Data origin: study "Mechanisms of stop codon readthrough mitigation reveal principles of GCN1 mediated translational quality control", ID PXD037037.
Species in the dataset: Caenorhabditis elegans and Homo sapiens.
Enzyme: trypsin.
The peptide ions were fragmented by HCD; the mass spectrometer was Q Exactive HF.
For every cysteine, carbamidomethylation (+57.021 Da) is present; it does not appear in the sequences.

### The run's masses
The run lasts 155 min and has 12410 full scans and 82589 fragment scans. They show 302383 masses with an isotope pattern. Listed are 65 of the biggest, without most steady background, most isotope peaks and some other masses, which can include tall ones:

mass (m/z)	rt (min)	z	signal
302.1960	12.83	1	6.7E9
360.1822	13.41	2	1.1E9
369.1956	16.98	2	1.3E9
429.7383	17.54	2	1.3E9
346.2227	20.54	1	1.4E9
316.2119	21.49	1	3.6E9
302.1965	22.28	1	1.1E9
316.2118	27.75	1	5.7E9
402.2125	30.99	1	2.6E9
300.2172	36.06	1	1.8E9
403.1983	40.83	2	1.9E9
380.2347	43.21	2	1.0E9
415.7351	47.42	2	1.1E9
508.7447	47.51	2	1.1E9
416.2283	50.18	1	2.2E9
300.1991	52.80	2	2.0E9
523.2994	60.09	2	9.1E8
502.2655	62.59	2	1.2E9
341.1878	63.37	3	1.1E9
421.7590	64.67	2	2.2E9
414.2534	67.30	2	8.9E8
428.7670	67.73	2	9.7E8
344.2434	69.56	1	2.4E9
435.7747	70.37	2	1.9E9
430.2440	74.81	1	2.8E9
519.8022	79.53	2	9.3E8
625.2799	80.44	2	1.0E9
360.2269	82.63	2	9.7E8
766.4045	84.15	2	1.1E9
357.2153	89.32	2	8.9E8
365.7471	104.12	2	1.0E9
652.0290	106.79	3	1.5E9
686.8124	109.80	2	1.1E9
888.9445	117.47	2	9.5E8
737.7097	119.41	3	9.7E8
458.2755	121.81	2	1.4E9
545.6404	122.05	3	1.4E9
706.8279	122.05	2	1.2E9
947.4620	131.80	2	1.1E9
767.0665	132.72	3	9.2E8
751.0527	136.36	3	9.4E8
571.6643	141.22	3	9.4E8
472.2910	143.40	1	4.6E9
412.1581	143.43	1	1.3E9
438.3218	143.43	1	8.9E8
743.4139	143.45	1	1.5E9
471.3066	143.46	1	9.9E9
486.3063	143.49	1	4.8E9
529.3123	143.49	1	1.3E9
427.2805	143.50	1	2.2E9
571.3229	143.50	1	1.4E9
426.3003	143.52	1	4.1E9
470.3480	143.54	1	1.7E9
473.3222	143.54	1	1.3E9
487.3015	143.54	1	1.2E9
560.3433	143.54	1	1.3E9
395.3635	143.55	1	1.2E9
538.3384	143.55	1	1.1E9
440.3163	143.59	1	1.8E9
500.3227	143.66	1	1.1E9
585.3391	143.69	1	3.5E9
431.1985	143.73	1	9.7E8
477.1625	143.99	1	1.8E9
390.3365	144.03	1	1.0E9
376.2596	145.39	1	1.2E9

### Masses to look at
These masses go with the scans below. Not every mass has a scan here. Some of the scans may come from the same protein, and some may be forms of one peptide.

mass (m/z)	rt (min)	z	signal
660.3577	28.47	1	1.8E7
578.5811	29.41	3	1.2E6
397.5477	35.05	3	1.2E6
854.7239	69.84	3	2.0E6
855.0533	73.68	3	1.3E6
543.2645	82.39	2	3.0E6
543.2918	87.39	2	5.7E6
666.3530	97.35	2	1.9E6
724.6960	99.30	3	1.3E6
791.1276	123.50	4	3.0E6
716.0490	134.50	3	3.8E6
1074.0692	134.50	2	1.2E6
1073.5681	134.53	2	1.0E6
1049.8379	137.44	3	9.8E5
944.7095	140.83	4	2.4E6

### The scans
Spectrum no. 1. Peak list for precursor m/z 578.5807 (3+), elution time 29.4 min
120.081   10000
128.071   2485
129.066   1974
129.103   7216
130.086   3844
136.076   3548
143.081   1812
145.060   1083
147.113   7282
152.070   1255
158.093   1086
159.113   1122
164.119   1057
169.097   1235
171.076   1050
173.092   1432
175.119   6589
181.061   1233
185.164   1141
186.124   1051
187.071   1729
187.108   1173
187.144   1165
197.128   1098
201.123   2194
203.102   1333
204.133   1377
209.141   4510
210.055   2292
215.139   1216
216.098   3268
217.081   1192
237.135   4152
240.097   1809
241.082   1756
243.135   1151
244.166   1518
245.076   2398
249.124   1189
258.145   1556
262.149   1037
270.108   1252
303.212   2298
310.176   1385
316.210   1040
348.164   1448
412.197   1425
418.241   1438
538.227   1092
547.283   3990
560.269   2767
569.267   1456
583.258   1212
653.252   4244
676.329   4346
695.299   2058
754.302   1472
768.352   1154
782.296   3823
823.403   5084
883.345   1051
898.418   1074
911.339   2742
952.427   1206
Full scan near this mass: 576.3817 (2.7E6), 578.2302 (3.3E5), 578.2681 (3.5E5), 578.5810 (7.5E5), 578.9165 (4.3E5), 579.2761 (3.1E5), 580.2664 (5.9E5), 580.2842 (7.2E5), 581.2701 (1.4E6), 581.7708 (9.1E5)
Peptide: HVEDGDEEFEEDRK
Assignment confidence: high, 99%
Protein: Rab-GAP TBC domain-containing protein (tbc-9, G5EBE2)
Fragment ions: F immonium at 120.081; y1 at 147.113; y1-H2O at 129.103; y6 at 823.403; a2 at 209.141; y5 at 676.329; b6 at 653.252; b2 at 237.135; y4 at 547.283; y1-NH3 at 130.086; b7 at 782.296; b8 at 911.339; int(ED) at 245.076; y2 at 303.212; a7 at 754.302; b3-H2O at 348.164; y3 at 418.241; y6^2+ at 412.197; int(ED-CO) at 217.081; b5 at 538.227; a8 at 883.345

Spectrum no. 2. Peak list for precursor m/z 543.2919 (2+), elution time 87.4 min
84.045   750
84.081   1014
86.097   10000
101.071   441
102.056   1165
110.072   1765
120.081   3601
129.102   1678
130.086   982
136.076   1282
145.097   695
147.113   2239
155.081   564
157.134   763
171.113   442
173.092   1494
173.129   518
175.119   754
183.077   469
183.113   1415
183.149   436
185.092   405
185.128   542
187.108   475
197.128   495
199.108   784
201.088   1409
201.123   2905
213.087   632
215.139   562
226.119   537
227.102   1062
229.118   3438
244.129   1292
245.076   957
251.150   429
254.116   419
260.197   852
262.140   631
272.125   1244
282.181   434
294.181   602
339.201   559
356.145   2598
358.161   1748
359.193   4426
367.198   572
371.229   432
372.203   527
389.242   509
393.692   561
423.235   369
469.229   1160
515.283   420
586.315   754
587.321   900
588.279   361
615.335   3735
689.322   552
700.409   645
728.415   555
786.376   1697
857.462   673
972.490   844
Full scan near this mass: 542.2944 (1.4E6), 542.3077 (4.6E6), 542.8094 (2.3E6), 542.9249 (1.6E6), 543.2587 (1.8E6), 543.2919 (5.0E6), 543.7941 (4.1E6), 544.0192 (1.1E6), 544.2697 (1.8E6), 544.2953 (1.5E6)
Peptide: LDELPEELK
Assignment confidence: high, 99%
Protein: Glycosyltransferase 25 family member (CELE_D2045.9, Q18989)
Fragment ions: L/I immonium at 86.097; y5 at 615.335; b2 at 229.118; a2 at 201.123; int(PEE) at 356.145; y1 at 147.113; b3 at 358.161; y1-H2O at 129.102; E immonium at 102.056; int(ELPE) at 469.229; K-NH3 immonium at 84.081; y1-NH3 at 130.086; y2 at 260.197; y8 at 972.490; E-H2O immonium at 84.045; y7 at 857.462; y6 at 728.415; y3 at 389.242; y3-H2O at 371.229

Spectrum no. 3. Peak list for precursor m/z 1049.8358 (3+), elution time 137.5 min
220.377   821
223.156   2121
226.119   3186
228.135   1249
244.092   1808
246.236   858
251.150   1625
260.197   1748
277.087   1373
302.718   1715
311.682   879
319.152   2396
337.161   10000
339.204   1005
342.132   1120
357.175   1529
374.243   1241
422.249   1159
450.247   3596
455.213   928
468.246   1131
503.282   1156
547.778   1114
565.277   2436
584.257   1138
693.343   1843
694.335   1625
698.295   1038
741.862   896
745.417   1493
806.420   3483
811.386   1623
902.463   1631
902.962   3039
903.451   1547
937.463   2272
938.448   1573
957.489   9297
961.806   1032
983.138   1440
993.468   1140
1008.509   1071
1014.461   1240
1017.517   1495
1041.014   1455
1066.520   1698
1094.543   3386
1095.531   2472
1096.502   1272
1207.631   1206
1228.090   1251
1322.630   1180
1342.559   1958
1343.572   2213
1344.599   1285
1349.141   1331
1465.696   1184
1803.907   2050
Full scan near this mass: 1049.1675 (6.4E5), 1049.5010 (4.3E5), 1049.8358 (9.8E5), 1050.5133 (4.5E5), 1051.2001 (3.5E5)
Peptide: AQHIDQLMEM(+15.99)EPQLEELHPDELENIK via the M+2 peak
Assignment confidence: medium, 80%
Close rivals: AQHIDQLM(+15.99)EMEPQLEELHPDELENIK via the M+2 peak, very low, 15%
Too few site-determining ions to place the modification firmly.
Protein: Spectrin beta chain (unc-70, E0AHA7)
Fragment ions (top candidate): b3 at 337.161; y8 at 957.489; b4 at 450.247; b7 at 806.420; y9 at 1094.543; int(PQ) at 226.119; y15^2+ 13C at 902.962; b5 at 565.277; b3-H2O at 319.152; b8 at 937.463; b11 13C at 1343.572; int(HI-CO) at 223.156; y15 at 1803.907; b11 at 1342.559; b6 at 693.343; int(DQ) at 244.092; y2 at 260.197; b9 at 1066.520; y15^2+ at 902.463; int(HI) at 251.150; int(IDQ) at 357.175; y6 at 745.417; int(EM(+15.99)) at 277.087; y18-NH3^2+ at 1096.502; int(NI) at 228.135; y3 at 374.243; y10 at 1207.631; y12 at 1465.696; a4 at 422.249; y4 at 503.282; int(PDELE) at 584.257; int(EPQL) at 468.246; int(PDE) at 342.132; y9^2+ at 547.778; int(PDELEN) at 698.295; int(PQL) at 339.204; int(PDEL) at 455.213

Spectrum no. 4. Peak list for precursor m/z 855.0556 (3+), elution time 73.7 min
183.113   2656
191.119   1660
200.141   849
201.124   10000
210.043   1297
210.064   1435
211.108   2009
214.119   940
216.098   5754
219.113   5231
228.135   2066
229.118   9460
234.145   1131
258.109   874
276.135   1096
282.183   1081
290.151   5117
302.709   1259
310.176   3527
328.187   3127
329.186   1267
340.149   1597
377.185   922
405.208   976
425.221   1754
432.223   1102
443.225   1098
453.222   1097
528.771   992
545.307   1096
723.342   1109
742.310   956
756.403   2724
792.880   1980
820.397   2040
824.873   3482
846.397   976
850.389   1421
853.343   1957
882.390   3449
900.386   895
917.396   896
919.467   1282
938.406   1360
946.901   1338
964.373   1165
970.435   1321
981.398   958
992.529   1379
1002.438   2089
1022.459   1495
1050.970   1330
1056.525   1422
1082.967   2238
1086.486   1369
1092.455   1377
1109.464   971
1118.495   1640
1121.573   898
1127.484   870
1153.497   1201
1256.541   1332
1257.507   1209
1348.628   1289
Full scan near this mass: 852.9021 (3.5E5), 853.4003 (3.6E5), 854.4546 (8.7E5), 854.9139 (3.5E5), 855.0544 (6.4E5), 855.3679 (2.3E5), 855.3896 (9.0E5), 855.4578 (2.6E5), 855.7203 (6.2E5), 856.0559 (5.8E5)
Peptide: EVVAGSQEN(+0.98)GQDYEHVQM(+15.99)LQER
Assignment confidence: high, 98%
Protein: Spectrin beta chain (unc-70, E0AHA7)
Fragment ions: a2 at 201.124; b2 at 229.118; int(SQ) at 216.098; b3-H2O at 310.176; y13^2+ at 824.873; y14^2+ at 882.390; b3 at 328.187; y6-CH4SO at 756.403; y18^2+ at 1082.967; y16-NH3^2+ at 1002.438; int(VQ) at 228.135; y6 at 820.397; b2-H2O at 211.108; y13-CH4SO^2+ at 792.880; y19^2+ at 1118.495; y8 at 1056.525; y14-CH4SO^2+ at 850.389; y8-CH4SO at 992.529; y19-CH4SO^2+ at 1086.486; y15-NH3^2+ at 938.406; y15^2+ at 946.901; y18-CH4SO^2+ at 1050.970; y10 at 1348.628; y7 at 919.467; y11-H2O^2+ at 723.342; y3 at 432.223; y4 at 545.307; y8^2+ at 528.771; y19-H2O^2+ at 1109.464; y9-CH4SO at 1121.573; int(QE) at 258.109; int(VQ-CO) at 200.141

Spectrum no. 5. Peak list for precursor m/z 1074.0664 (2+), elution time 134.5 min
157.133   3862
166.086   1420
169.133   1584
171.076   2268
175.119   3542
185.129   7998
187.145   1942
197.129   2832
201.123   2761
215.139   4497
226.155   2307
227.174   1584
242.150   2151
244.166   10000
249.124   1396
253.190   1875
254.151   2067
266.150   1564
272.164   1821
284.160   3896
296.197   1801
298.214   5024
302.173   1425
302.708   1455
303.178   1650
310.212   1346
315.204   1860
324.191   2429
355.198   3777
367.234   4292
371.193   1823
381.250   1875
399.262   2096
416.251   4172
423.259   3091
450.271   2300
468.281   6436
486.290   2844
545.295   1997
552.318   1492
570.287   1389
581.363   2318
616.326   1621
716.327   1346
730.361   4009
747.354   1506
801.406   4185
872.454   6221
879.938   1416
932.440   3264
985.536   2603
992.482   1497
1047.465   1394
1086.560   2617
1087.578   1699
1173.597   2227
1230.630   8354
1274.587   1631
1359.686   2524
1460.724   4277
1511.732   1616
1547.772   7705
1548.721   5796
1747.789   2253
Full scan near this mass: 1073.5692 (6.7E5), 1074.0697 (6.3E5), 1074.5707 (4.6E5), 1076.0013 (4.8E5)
Peptide: ALLTSLSTEGSTLAANAETAPK via the M+1 peak
Assignment confidence: high, 99%
Protein: Transcription factor TFIIIC triple barrel domain-containing protein (C43E11.12, H2KYW4)
Fragment ions: y2 at 244.166; y13 at 1230.630; b2 at 185.129; y16 at 1547.772; b5-H2O at 468.281; y9 at 872.454; b3 at 298.214; int(LT) at 215.139; y15 at 1460.724; y8 at 801.406; y4 at 416.251; y7 at 730.361; int(LTS-H2O) at 284.160; a2 at 157.133; b5 at 486.290; int(LT-H2O) at 197.129; int(SL) at 201.123; y11 at 1086.560; y10 at 985.536; y14 at 1359.686; b6-H2O at 581.363; y2-H2O at 226.155; y12 at 1173.597; b4 at 399.262; y5 at 545.295; int(LT-CO) at 187.145; b4-H2O at 381.250; y3 at 315.204; y6 at 616.326; int(LL) at 227.174; int(LTS) at 302.173

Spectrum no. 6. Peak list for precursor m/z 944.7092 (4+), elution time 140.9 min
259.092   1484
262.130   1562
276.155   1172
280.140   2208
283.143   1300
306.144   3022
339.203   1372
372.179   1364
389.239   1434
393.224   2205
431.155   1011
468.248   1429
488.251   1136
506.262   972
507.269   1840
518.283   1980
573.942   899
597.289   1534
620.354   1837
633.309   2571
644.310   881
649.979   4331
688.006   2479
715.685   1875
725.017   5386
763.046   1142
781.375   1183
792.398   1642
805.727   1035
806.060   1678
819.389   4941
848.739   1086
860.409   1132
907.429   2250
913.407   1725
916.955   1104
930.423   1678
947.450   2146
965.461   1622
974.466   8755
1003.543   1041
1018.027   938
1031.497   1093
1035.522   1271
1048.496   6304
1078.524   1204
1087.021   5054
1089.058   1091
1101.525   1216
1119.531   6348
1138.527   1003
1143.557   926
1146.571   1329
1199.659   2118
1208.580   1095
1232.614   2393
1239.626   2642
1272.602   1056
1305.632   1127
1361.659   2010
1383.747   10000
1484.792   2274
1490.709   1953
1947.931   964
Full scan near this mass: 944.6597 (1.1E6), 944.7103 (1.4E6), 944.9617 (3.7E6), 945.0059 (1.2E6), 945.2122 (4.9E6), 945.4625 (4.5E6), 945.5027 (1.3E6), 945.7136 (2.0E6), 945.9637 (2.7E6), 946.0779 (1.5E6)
Peptide: HAAINLGDDKPEYHGTIDPQIEELATQWDELEK
Assignment confidence: high, 99%
Protein: Spectrin beta chain (unc-70, E0AHA7)
Fragment ions: b18^2+ at 974.466; y9 at 1119.531; y8 at 1048.496; b20^3+ at 725.017; b20^2+ at 1087.021; y6 at 819.389; b18^3+ at 649.979; y5 at 633.309; y10 at 1232.614; b9 at 907.429; b3 at 280.140; b4 at 393.224; y7 at 947.450; y11 at 1361.659; y4 at 518.283; y12 at 1490.709; b5 at 507.269; b6 at 620.354; b22^3+ 13C at 806.060; y7-NH3 at 930.423; b8 at 792.398; b18-H2O^2+ at 965.461; b3-H2O at 262.130; int(PQIEE) at 597.289; int(EE) at 259.092; y3 at 389.239; int(PQIE) at 468.248; int(PQI) at 339.203; int(IEE) at 372.179; b10 at 1035.522; y9-H2O at 1101.525; b14^2+ at 781.375; y2 at 276.155; b16^2+ at 860.409; b17^2+ at 916.955; b23^3+ at 848.739; b23^2+ at 1272.602; b22^3+ at 805.727; int(WDE) at 431.155; b18 at 1947.931; b21^2+ at 1143.557; b16^3+ at 573.942

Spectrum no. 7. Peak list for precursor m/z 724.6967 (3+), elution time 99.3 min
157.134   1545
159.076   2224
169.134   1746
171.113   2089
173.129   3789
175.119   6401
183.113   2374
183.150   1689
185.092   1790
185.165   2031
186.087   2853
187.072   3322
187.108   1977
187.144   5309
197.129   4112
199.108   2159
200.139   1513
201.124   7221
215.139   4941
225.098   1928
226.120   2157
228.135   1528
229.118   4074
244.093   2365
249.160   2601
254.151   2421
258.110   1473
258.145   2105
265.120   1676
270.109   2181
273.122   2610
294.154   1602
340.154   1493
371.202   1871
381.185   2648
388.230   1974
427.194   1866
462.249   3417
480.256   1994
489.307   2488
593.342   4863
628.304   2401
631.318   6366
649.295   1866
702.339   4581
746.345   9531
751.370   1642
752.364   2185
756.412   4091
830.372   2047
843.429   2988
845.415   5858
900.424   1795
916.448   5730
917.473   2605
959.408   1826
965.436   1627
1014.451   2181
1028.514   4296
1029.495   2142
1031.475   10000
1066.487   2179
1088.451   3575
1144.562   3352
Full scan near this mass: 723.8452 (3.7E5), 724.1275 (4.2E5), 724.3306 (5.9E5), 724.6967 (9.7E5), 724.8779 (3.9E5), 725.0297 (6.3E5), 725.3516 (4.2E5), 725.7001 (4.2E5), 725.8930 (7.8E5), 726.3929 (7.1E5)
Peptide: GVHSVLYSGQIDAVDNEVNR
Assignment confidence: high, 99%
Protein: Decapping nuclease (CELE_Y47H10A.5, Q9U2B4)
Fragment ions: y9 at 1031.475; y6 at 746.345; int(ID-CO) at 201.124; y1 at 175.119; y5 at 631.318; y7 at 845.415; y8 at 916.448; b6 at 593.342; b10 at 1028.514; b7 at 756.412; int(ID) at 229.118; b5-H2O at 462.249; y10 at 1144.562; int(DA) at 187.072; b8 at 843.429; int(GQ) at 186.087; b4 at 381.185; int(SGQ) at 273.122; y11-NH3^2+ at 628.304; int(NE) at 244.093; int(DA-CO) at 159.076; y9-NH3 at 1014.451; int(AV) at 171.113; b5 at 480.256; int(SV) at 187.108; y3 at 388.230; int(HS) at 225.098; y3-NH3 at 371.202; b3 at 294.154

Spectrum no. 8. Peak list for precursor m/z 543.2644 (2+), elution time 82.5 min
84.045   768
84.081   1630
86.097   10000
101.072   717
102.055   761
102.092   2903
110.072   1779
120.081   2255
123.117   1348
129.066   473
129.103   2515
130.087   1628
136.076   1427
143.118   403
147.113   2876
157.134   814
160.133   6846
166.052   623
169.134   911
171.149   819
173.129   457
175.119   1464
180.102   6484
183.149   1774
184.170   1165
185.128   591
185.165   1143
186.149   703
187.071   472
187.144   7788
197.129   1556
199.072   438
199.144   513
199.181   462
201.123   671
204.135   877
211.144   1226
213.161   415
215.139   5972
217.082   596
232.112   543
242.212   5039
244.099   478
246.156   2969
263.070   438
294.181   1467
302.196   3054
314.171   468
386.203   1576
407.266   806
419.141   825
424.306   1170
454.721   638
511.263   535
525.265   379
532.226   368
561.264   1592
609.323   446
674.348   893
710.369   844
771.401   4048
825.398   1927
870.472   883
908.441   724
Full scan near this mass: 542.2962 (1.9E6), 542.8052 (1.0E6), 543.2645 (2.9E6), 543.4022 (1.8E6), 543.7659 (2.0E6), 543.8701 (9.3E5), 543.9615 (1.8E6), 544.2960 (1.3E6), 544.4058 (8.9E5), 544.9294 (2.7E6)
Peptide: LM(+15.99)DTSDLFK
Assignment confidence: high, 99%
Protein: Spectrin beta chain (unc-70, E0AHA7)
Fragment ions: L/I immonium at 86.097; y1 at 147.113; y1-H2O at 129.103; F immonium at 120.081; y7 at 825.398; K-NH3 immonium at 84.081; y1-NH3 at 130.087; b2-CH4SO at 197.129; y2 at 294.181; y6 at 710.369; int(DTSD) at 419.141; y3 at 407.266; y8-CH4SO at 908.441; prec-CH4SO^2+ at 511.263; y5 at 609.323

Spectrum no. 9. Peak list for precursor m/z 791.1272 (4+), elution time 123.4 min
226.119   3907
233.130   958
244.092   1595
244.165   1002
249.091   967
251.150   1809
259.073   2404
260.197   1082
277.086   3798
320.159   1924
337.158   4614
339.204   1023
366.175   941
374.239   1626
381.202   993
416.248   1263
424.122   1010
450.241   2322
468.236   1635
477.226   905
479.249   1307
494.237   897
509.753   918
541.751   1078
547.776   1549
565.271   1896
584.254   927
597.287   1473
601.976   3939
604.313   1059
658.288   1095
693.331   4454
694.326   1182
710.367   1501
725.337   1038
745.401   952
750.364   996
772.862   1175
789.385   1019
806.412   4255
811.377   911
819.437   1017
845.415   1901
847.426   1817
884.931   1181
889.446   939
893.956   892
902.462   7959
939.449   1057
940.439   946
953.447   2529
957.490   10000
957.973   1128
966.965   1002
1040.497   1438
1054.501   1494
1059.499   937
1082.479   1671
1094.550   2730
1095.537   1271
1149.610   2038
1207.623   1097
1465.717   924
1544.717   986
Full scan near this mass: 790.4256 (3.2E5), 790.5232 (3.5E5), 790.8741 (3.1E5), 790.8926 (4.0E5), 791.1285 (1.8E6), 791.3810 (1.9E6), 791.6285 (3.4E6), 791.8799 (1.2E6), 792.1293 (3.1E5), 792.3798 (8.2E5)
Peptide: AQHIDQLM(+15.99)EM(+15.99)EPQLEELHPDELENIK
Assignment confidence: high, 99%
Protein: Spectrin beta chain (unc-70, E0AHA7)
Fragment ions: y8 at 957.490; y15^2+ at 902.462; b3 at 337.158; b6 at 693.331; b7 at 806.412; y15^3+ at 601.976; int(PQ) at 226.119; int(M(+15.99)E) at 277.086; y9 at 1094.550; b8 at 953.447; int(M(+15.99)E-H2O) at 259.073; b4 at 450.241; y14-NH3^2+ at 845.415; b5 at 565.271; int(HI) at 251.150; b9 at 1082.479; y3 at 374.239; int(DQ) at 244.092; y9^2+ at 547.776; int(PQLEEL) at 710.367; a9 at 1054.501; int(PQLEE) at 597.287; y17^2+ at 1040.497; y8^2+ at 479.249; y16-H2O^2+ at 957.973; y10 at 1207.623; y2 at 260.197; b9^2+ at 541.751; y10^2+ at 604.313; int(PQL) at 339.204; b7-NH3 at 789.385; int(M(+15.99)EM(+15.99)) at 424.122; y16^2+ at 966.965; int(M(+15.99)E-CO) at 249.091; y6 at 745.401; int(HID) at 366.175; b8-CH4SO at 889.446; int(PDELE) at 584.254; y12 at 1465.717; b8^2+ at 477.226; int(QHID) at 494.237; y15-NH3^2+ at 893.956

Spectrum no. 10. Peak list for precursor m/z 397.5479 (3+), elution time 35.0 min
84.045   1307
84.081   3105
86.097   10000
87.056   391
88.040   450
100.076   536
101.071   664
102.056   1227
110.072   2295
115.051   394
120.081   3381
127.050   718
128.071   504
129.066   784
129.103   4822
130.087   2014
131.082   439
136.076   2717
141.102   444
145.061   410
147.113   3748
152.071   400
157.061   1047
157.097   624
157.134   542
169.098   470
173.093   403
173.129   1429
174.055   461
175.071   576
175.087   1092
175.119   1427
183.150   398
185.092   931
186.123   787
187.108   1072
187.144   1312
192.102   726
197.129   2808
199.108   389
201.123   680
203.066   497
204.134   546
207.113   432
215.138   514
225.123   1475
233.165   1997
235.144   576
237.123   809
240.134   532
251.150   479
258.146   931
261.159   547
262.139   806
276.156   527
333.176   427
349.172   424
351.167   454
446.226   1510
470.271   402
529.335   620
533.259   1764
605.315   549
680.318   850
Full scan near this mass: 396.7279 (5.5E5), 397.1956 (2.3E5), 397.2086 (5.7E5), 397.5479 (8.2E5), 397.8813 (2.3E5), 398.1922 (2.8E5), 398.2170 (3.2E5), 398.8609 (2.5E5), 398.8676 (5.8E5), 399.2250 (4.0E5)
Peptide: SDGKVVSEIEK
Assignment confidence: medium, 75%
Protein: Small ribosomal subunit protein eS7 (rps-7, Q23312), if the peptide is right
Fragment ions: L/I immonium at 86.097; y1-H2O at 129.103; y1 at 147.113; K-NH3 immonium at 84.081; y1-NH3 at 130.087; E-H2O immonium at 84.045; E immonium at 102.056; y2-H2O at 258.146; a2 at 175.071; y5 at 605.315; y2 at 276.156; b2 at 203.066; D immonium at 88.040

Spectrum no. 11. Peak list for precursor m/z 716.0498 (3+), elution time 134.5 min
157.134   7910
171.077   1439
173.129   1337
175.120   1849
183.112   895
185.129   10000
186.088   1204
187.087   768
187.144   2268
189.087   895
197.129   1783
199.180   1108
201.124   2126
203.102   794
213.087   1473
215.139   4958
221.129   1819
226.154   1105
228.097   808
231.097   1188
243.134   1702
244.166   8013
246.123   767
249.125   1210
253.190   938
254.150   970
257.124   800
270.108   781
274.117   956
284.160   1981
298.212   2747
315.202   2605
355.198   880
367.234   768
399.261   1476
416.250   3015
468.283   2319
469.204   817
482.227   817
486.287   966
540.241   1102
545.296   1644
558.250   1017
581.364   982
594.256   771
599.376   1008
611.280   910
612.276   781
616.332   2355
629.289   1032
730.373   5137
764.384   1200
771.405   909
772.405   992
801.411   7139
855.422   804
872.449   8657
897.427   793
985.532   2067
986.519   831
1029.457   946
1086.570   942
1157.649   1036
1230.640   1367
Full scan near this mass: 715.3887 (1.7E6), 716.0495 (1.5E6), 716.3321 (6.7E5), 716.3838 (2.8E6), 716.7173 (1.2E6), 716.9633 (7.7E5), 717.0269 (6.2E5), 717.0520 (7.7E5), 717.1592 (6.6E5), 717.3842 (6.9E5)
Peptide: ALLTSLSTEGSTLAANAETAPK
Assignment confidence: high, 99%
Protein: Transcription factor TFIIIC triple barrel domain-containing protein (C43E11.12, H2KYW4)
Fragment ions: b2 at 185.129; y9 at 872.449; y2 at 244.166; a2 at 157.134; y8 at 801.411; y7 at 730.373; int(LT) at 215.139; y4 at 416.250; b3 at 298.212; y3 at 315.202; y6 at 616.332; b5-H2O at 468.283; int(LT-CO) at 187.144; int(SL) at 201.124; y10 at 985.532; int(LT-H2O) at 197.129; y5 at 545.296; b4 at 399.261; int(TE-H2O) at 213.087; int(TS-H2O) at 171.077; y13 at 1230.640; int(SL-CO) at 173.129; int(AN) at 186.088; int(TE) at 231.097; y2-H2O at 226.154; b6 at 599.376; b6-H2O at 581.364; b5 at 486.287; y11 at 1086.570; int(TS) at 189.087; int(SL-H2O) at 183.112; y9-NH3 at 855.422; int(AAN) at 257.124; int(TE-CO) at 203.102

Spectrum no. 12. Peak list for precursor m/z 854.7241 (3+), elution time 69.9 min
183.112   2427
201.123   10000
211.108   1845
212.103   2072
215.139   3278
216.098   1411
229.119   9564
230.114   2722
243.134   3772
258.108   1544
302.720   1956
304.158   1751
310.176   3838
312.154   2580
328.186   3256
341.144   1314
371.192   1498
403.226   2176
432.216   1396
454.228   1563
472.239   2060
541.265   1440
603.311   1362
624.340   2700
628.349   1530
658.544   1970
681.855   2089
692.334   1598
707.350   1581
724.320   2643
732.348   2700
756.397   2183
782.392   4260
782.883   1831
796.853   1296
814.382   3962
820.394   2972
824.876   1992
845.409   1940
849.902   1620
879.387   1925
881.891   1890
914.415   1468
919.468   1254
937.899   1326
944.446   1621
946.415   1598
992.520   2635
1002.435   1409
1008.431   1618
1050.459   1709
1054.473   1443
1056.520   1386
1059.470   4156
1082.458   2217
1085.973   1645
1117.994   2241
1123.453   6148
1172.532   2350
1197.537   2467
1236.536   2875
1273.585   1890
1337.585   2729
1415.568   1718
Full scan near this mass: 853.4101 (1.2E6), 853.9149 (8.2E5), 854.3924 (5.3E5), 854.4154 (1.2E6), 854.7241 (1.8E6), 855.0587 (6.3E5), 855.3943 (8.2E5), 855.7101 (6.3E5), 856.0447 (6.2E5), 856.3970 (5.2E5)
Relative to scan 4, this peptide measures about 0.99 Da lighter. Shared peaks include that scan's b2, b3, y3, y6, y7, y8 and y13^2+. Shifted by that mass, divided by the ion's charge: scan 4's y14^2+ to 881.891, y15^2+ to 946.415, y18^2+ to 1082.458, y19^2+ to 1117.994.
Peptide: EVVAGSQENGQDYEHVQM(+15.99)LQER
Assignment confidence: high, 99%
Protein: Spectrin beta chain (unc-70, E0AHA7)
Fragment ions: a2 at 201.123; b2 at 229.119; b3-H2O at 310.176; b3 at 328.186; y6 at 820.394; y8-CH4SO at 992.520; y19^2+ at 1117.994; y18^2+ at 1082.458; y6-CH4SO at 756.397; y13^2+ at 824.876; y14^2+ at 881.891; b2-H2O at 211.108; y2 at 304.158; y5 at 692.334; y15^2+ at 946.415; int(LQE) at 371.192; b9 at 914.415; int(AGS) at 216.098; y3 at 432.216; y8 at 1056.520; y15-NH3^2+ at 937.899; y7 at 919.468

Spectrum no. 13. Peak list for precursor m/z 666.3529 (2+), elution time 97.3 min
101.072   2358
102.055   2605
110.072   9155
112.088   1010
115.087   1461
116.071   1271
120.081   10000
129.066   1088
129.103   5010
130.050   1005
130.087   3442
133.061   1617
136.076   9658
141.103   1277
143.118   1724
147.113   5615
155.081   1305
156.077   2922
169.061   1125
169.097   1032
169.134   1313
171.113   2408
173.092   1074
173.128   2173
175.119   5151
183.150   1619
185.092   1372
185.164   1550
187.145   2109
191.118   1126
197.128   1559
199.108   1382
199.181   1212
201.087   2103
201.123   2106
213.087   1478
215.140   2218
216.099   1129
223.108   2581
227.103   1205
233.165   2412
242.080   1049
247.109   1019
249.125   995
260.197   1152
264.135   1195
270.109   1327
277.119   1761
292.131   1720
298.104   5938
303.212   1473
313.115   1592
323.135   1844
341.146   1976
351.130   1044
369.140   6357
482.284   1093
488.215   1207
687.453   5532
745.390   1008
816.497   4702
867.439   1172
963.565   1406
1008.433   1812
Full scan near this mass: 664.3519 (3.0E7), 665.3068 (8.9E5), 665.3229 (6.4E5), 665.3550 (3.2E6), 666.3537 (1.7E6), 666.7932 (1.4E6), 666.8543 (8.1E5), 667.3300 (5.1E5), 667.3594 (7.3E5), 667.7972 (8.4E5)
Peptide: (-17.03)-QGEAFEGTLIRK
Assignment confidence: high, 99%
Protein: Spectrin beta chain (unc-70, E0AHA7)
Fragment ions: F immonium at 120.081; b4 at 369.140; b3 at 298.104; y1 at 147.113; y6 at 687.453; y1-H2O at 129.103; y7 at 816.497; y1-NH3 at 130.087; E immonium at 102.055; Q immonium at 101.072; a4 at 341.146; y2 at 303.212; y8 at 963.565; a3 at 270.109; b2 at 169.061; y8^2+ at 482.284; b4-H2O at 351.130; R-NH3 immonium at 112.088

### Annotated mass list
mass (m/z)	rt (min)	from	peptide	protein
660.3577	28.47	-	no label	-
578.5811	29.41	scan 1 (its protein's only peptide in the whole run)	HVEDGDEEFEEDRK	tbc-9 (rests on one peptide)
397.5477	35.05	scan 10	SDGKVVSEIEK (uncertain)	rps-7, if the peptide is right
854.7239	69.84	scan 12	EVVAGSQENGQDYEHVQM(+15.99)LQER	unc-70
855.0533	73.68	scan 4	EVVAGSQEN(+0.98)GQDYEHVQM(+15.99)LQER	unc-70
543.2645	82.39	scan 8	LM(+15.99)DTSDLFK	unc-70
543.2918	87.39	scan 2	LDELPEELK	Glycosyltransferase 25 family member (Q18989)
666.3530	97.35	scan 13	(-17.03)-QGEAFEGTLIRK	unc-70
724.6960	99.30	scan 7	GVHSVLYSGQIDAVDNEVNR	Decapping nuclease (Q9U2B4)
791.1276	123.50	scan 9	AQHIDQLM(+15.99)EM(+15.99)EPQLEELHPDELENIK	unc-70
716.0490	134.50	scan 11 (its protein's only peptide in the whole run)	ALLTSLSTEGSTLAANAETAPK	C43E11.12 (rests on one peptide)
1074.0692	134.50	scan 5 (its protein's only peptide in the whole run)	ALLTSLSTEGSTLAANAETAPK via the M+1 peak	C43E11.12 (rests on one peptide)
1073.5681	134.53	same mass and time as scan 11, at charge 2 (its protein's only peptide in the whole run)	ALLTSLSTEGSTLAANAETAPK	C43E11.12 (rests on one peptide)
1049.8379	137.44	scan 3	AQHIDQLMEM(+15.99)EPQLEELHPDELENIK via the M+2 peak (site uncertain)	unc-70
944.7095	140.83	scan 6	HAAINLGDDKPEYHGTIDPQIEELATQWDELEK	unc-70

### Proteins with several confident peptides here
- Scans 3, 4, 6, 8, 9, 12 and 13: 5 peptides of Spectrin beta chain (unc-70, E0AHA7). These scans cover residues 1394-1426, 1492-1517, 1777-1798, 1966-1974 and 2185-2196 of its 2326 residues.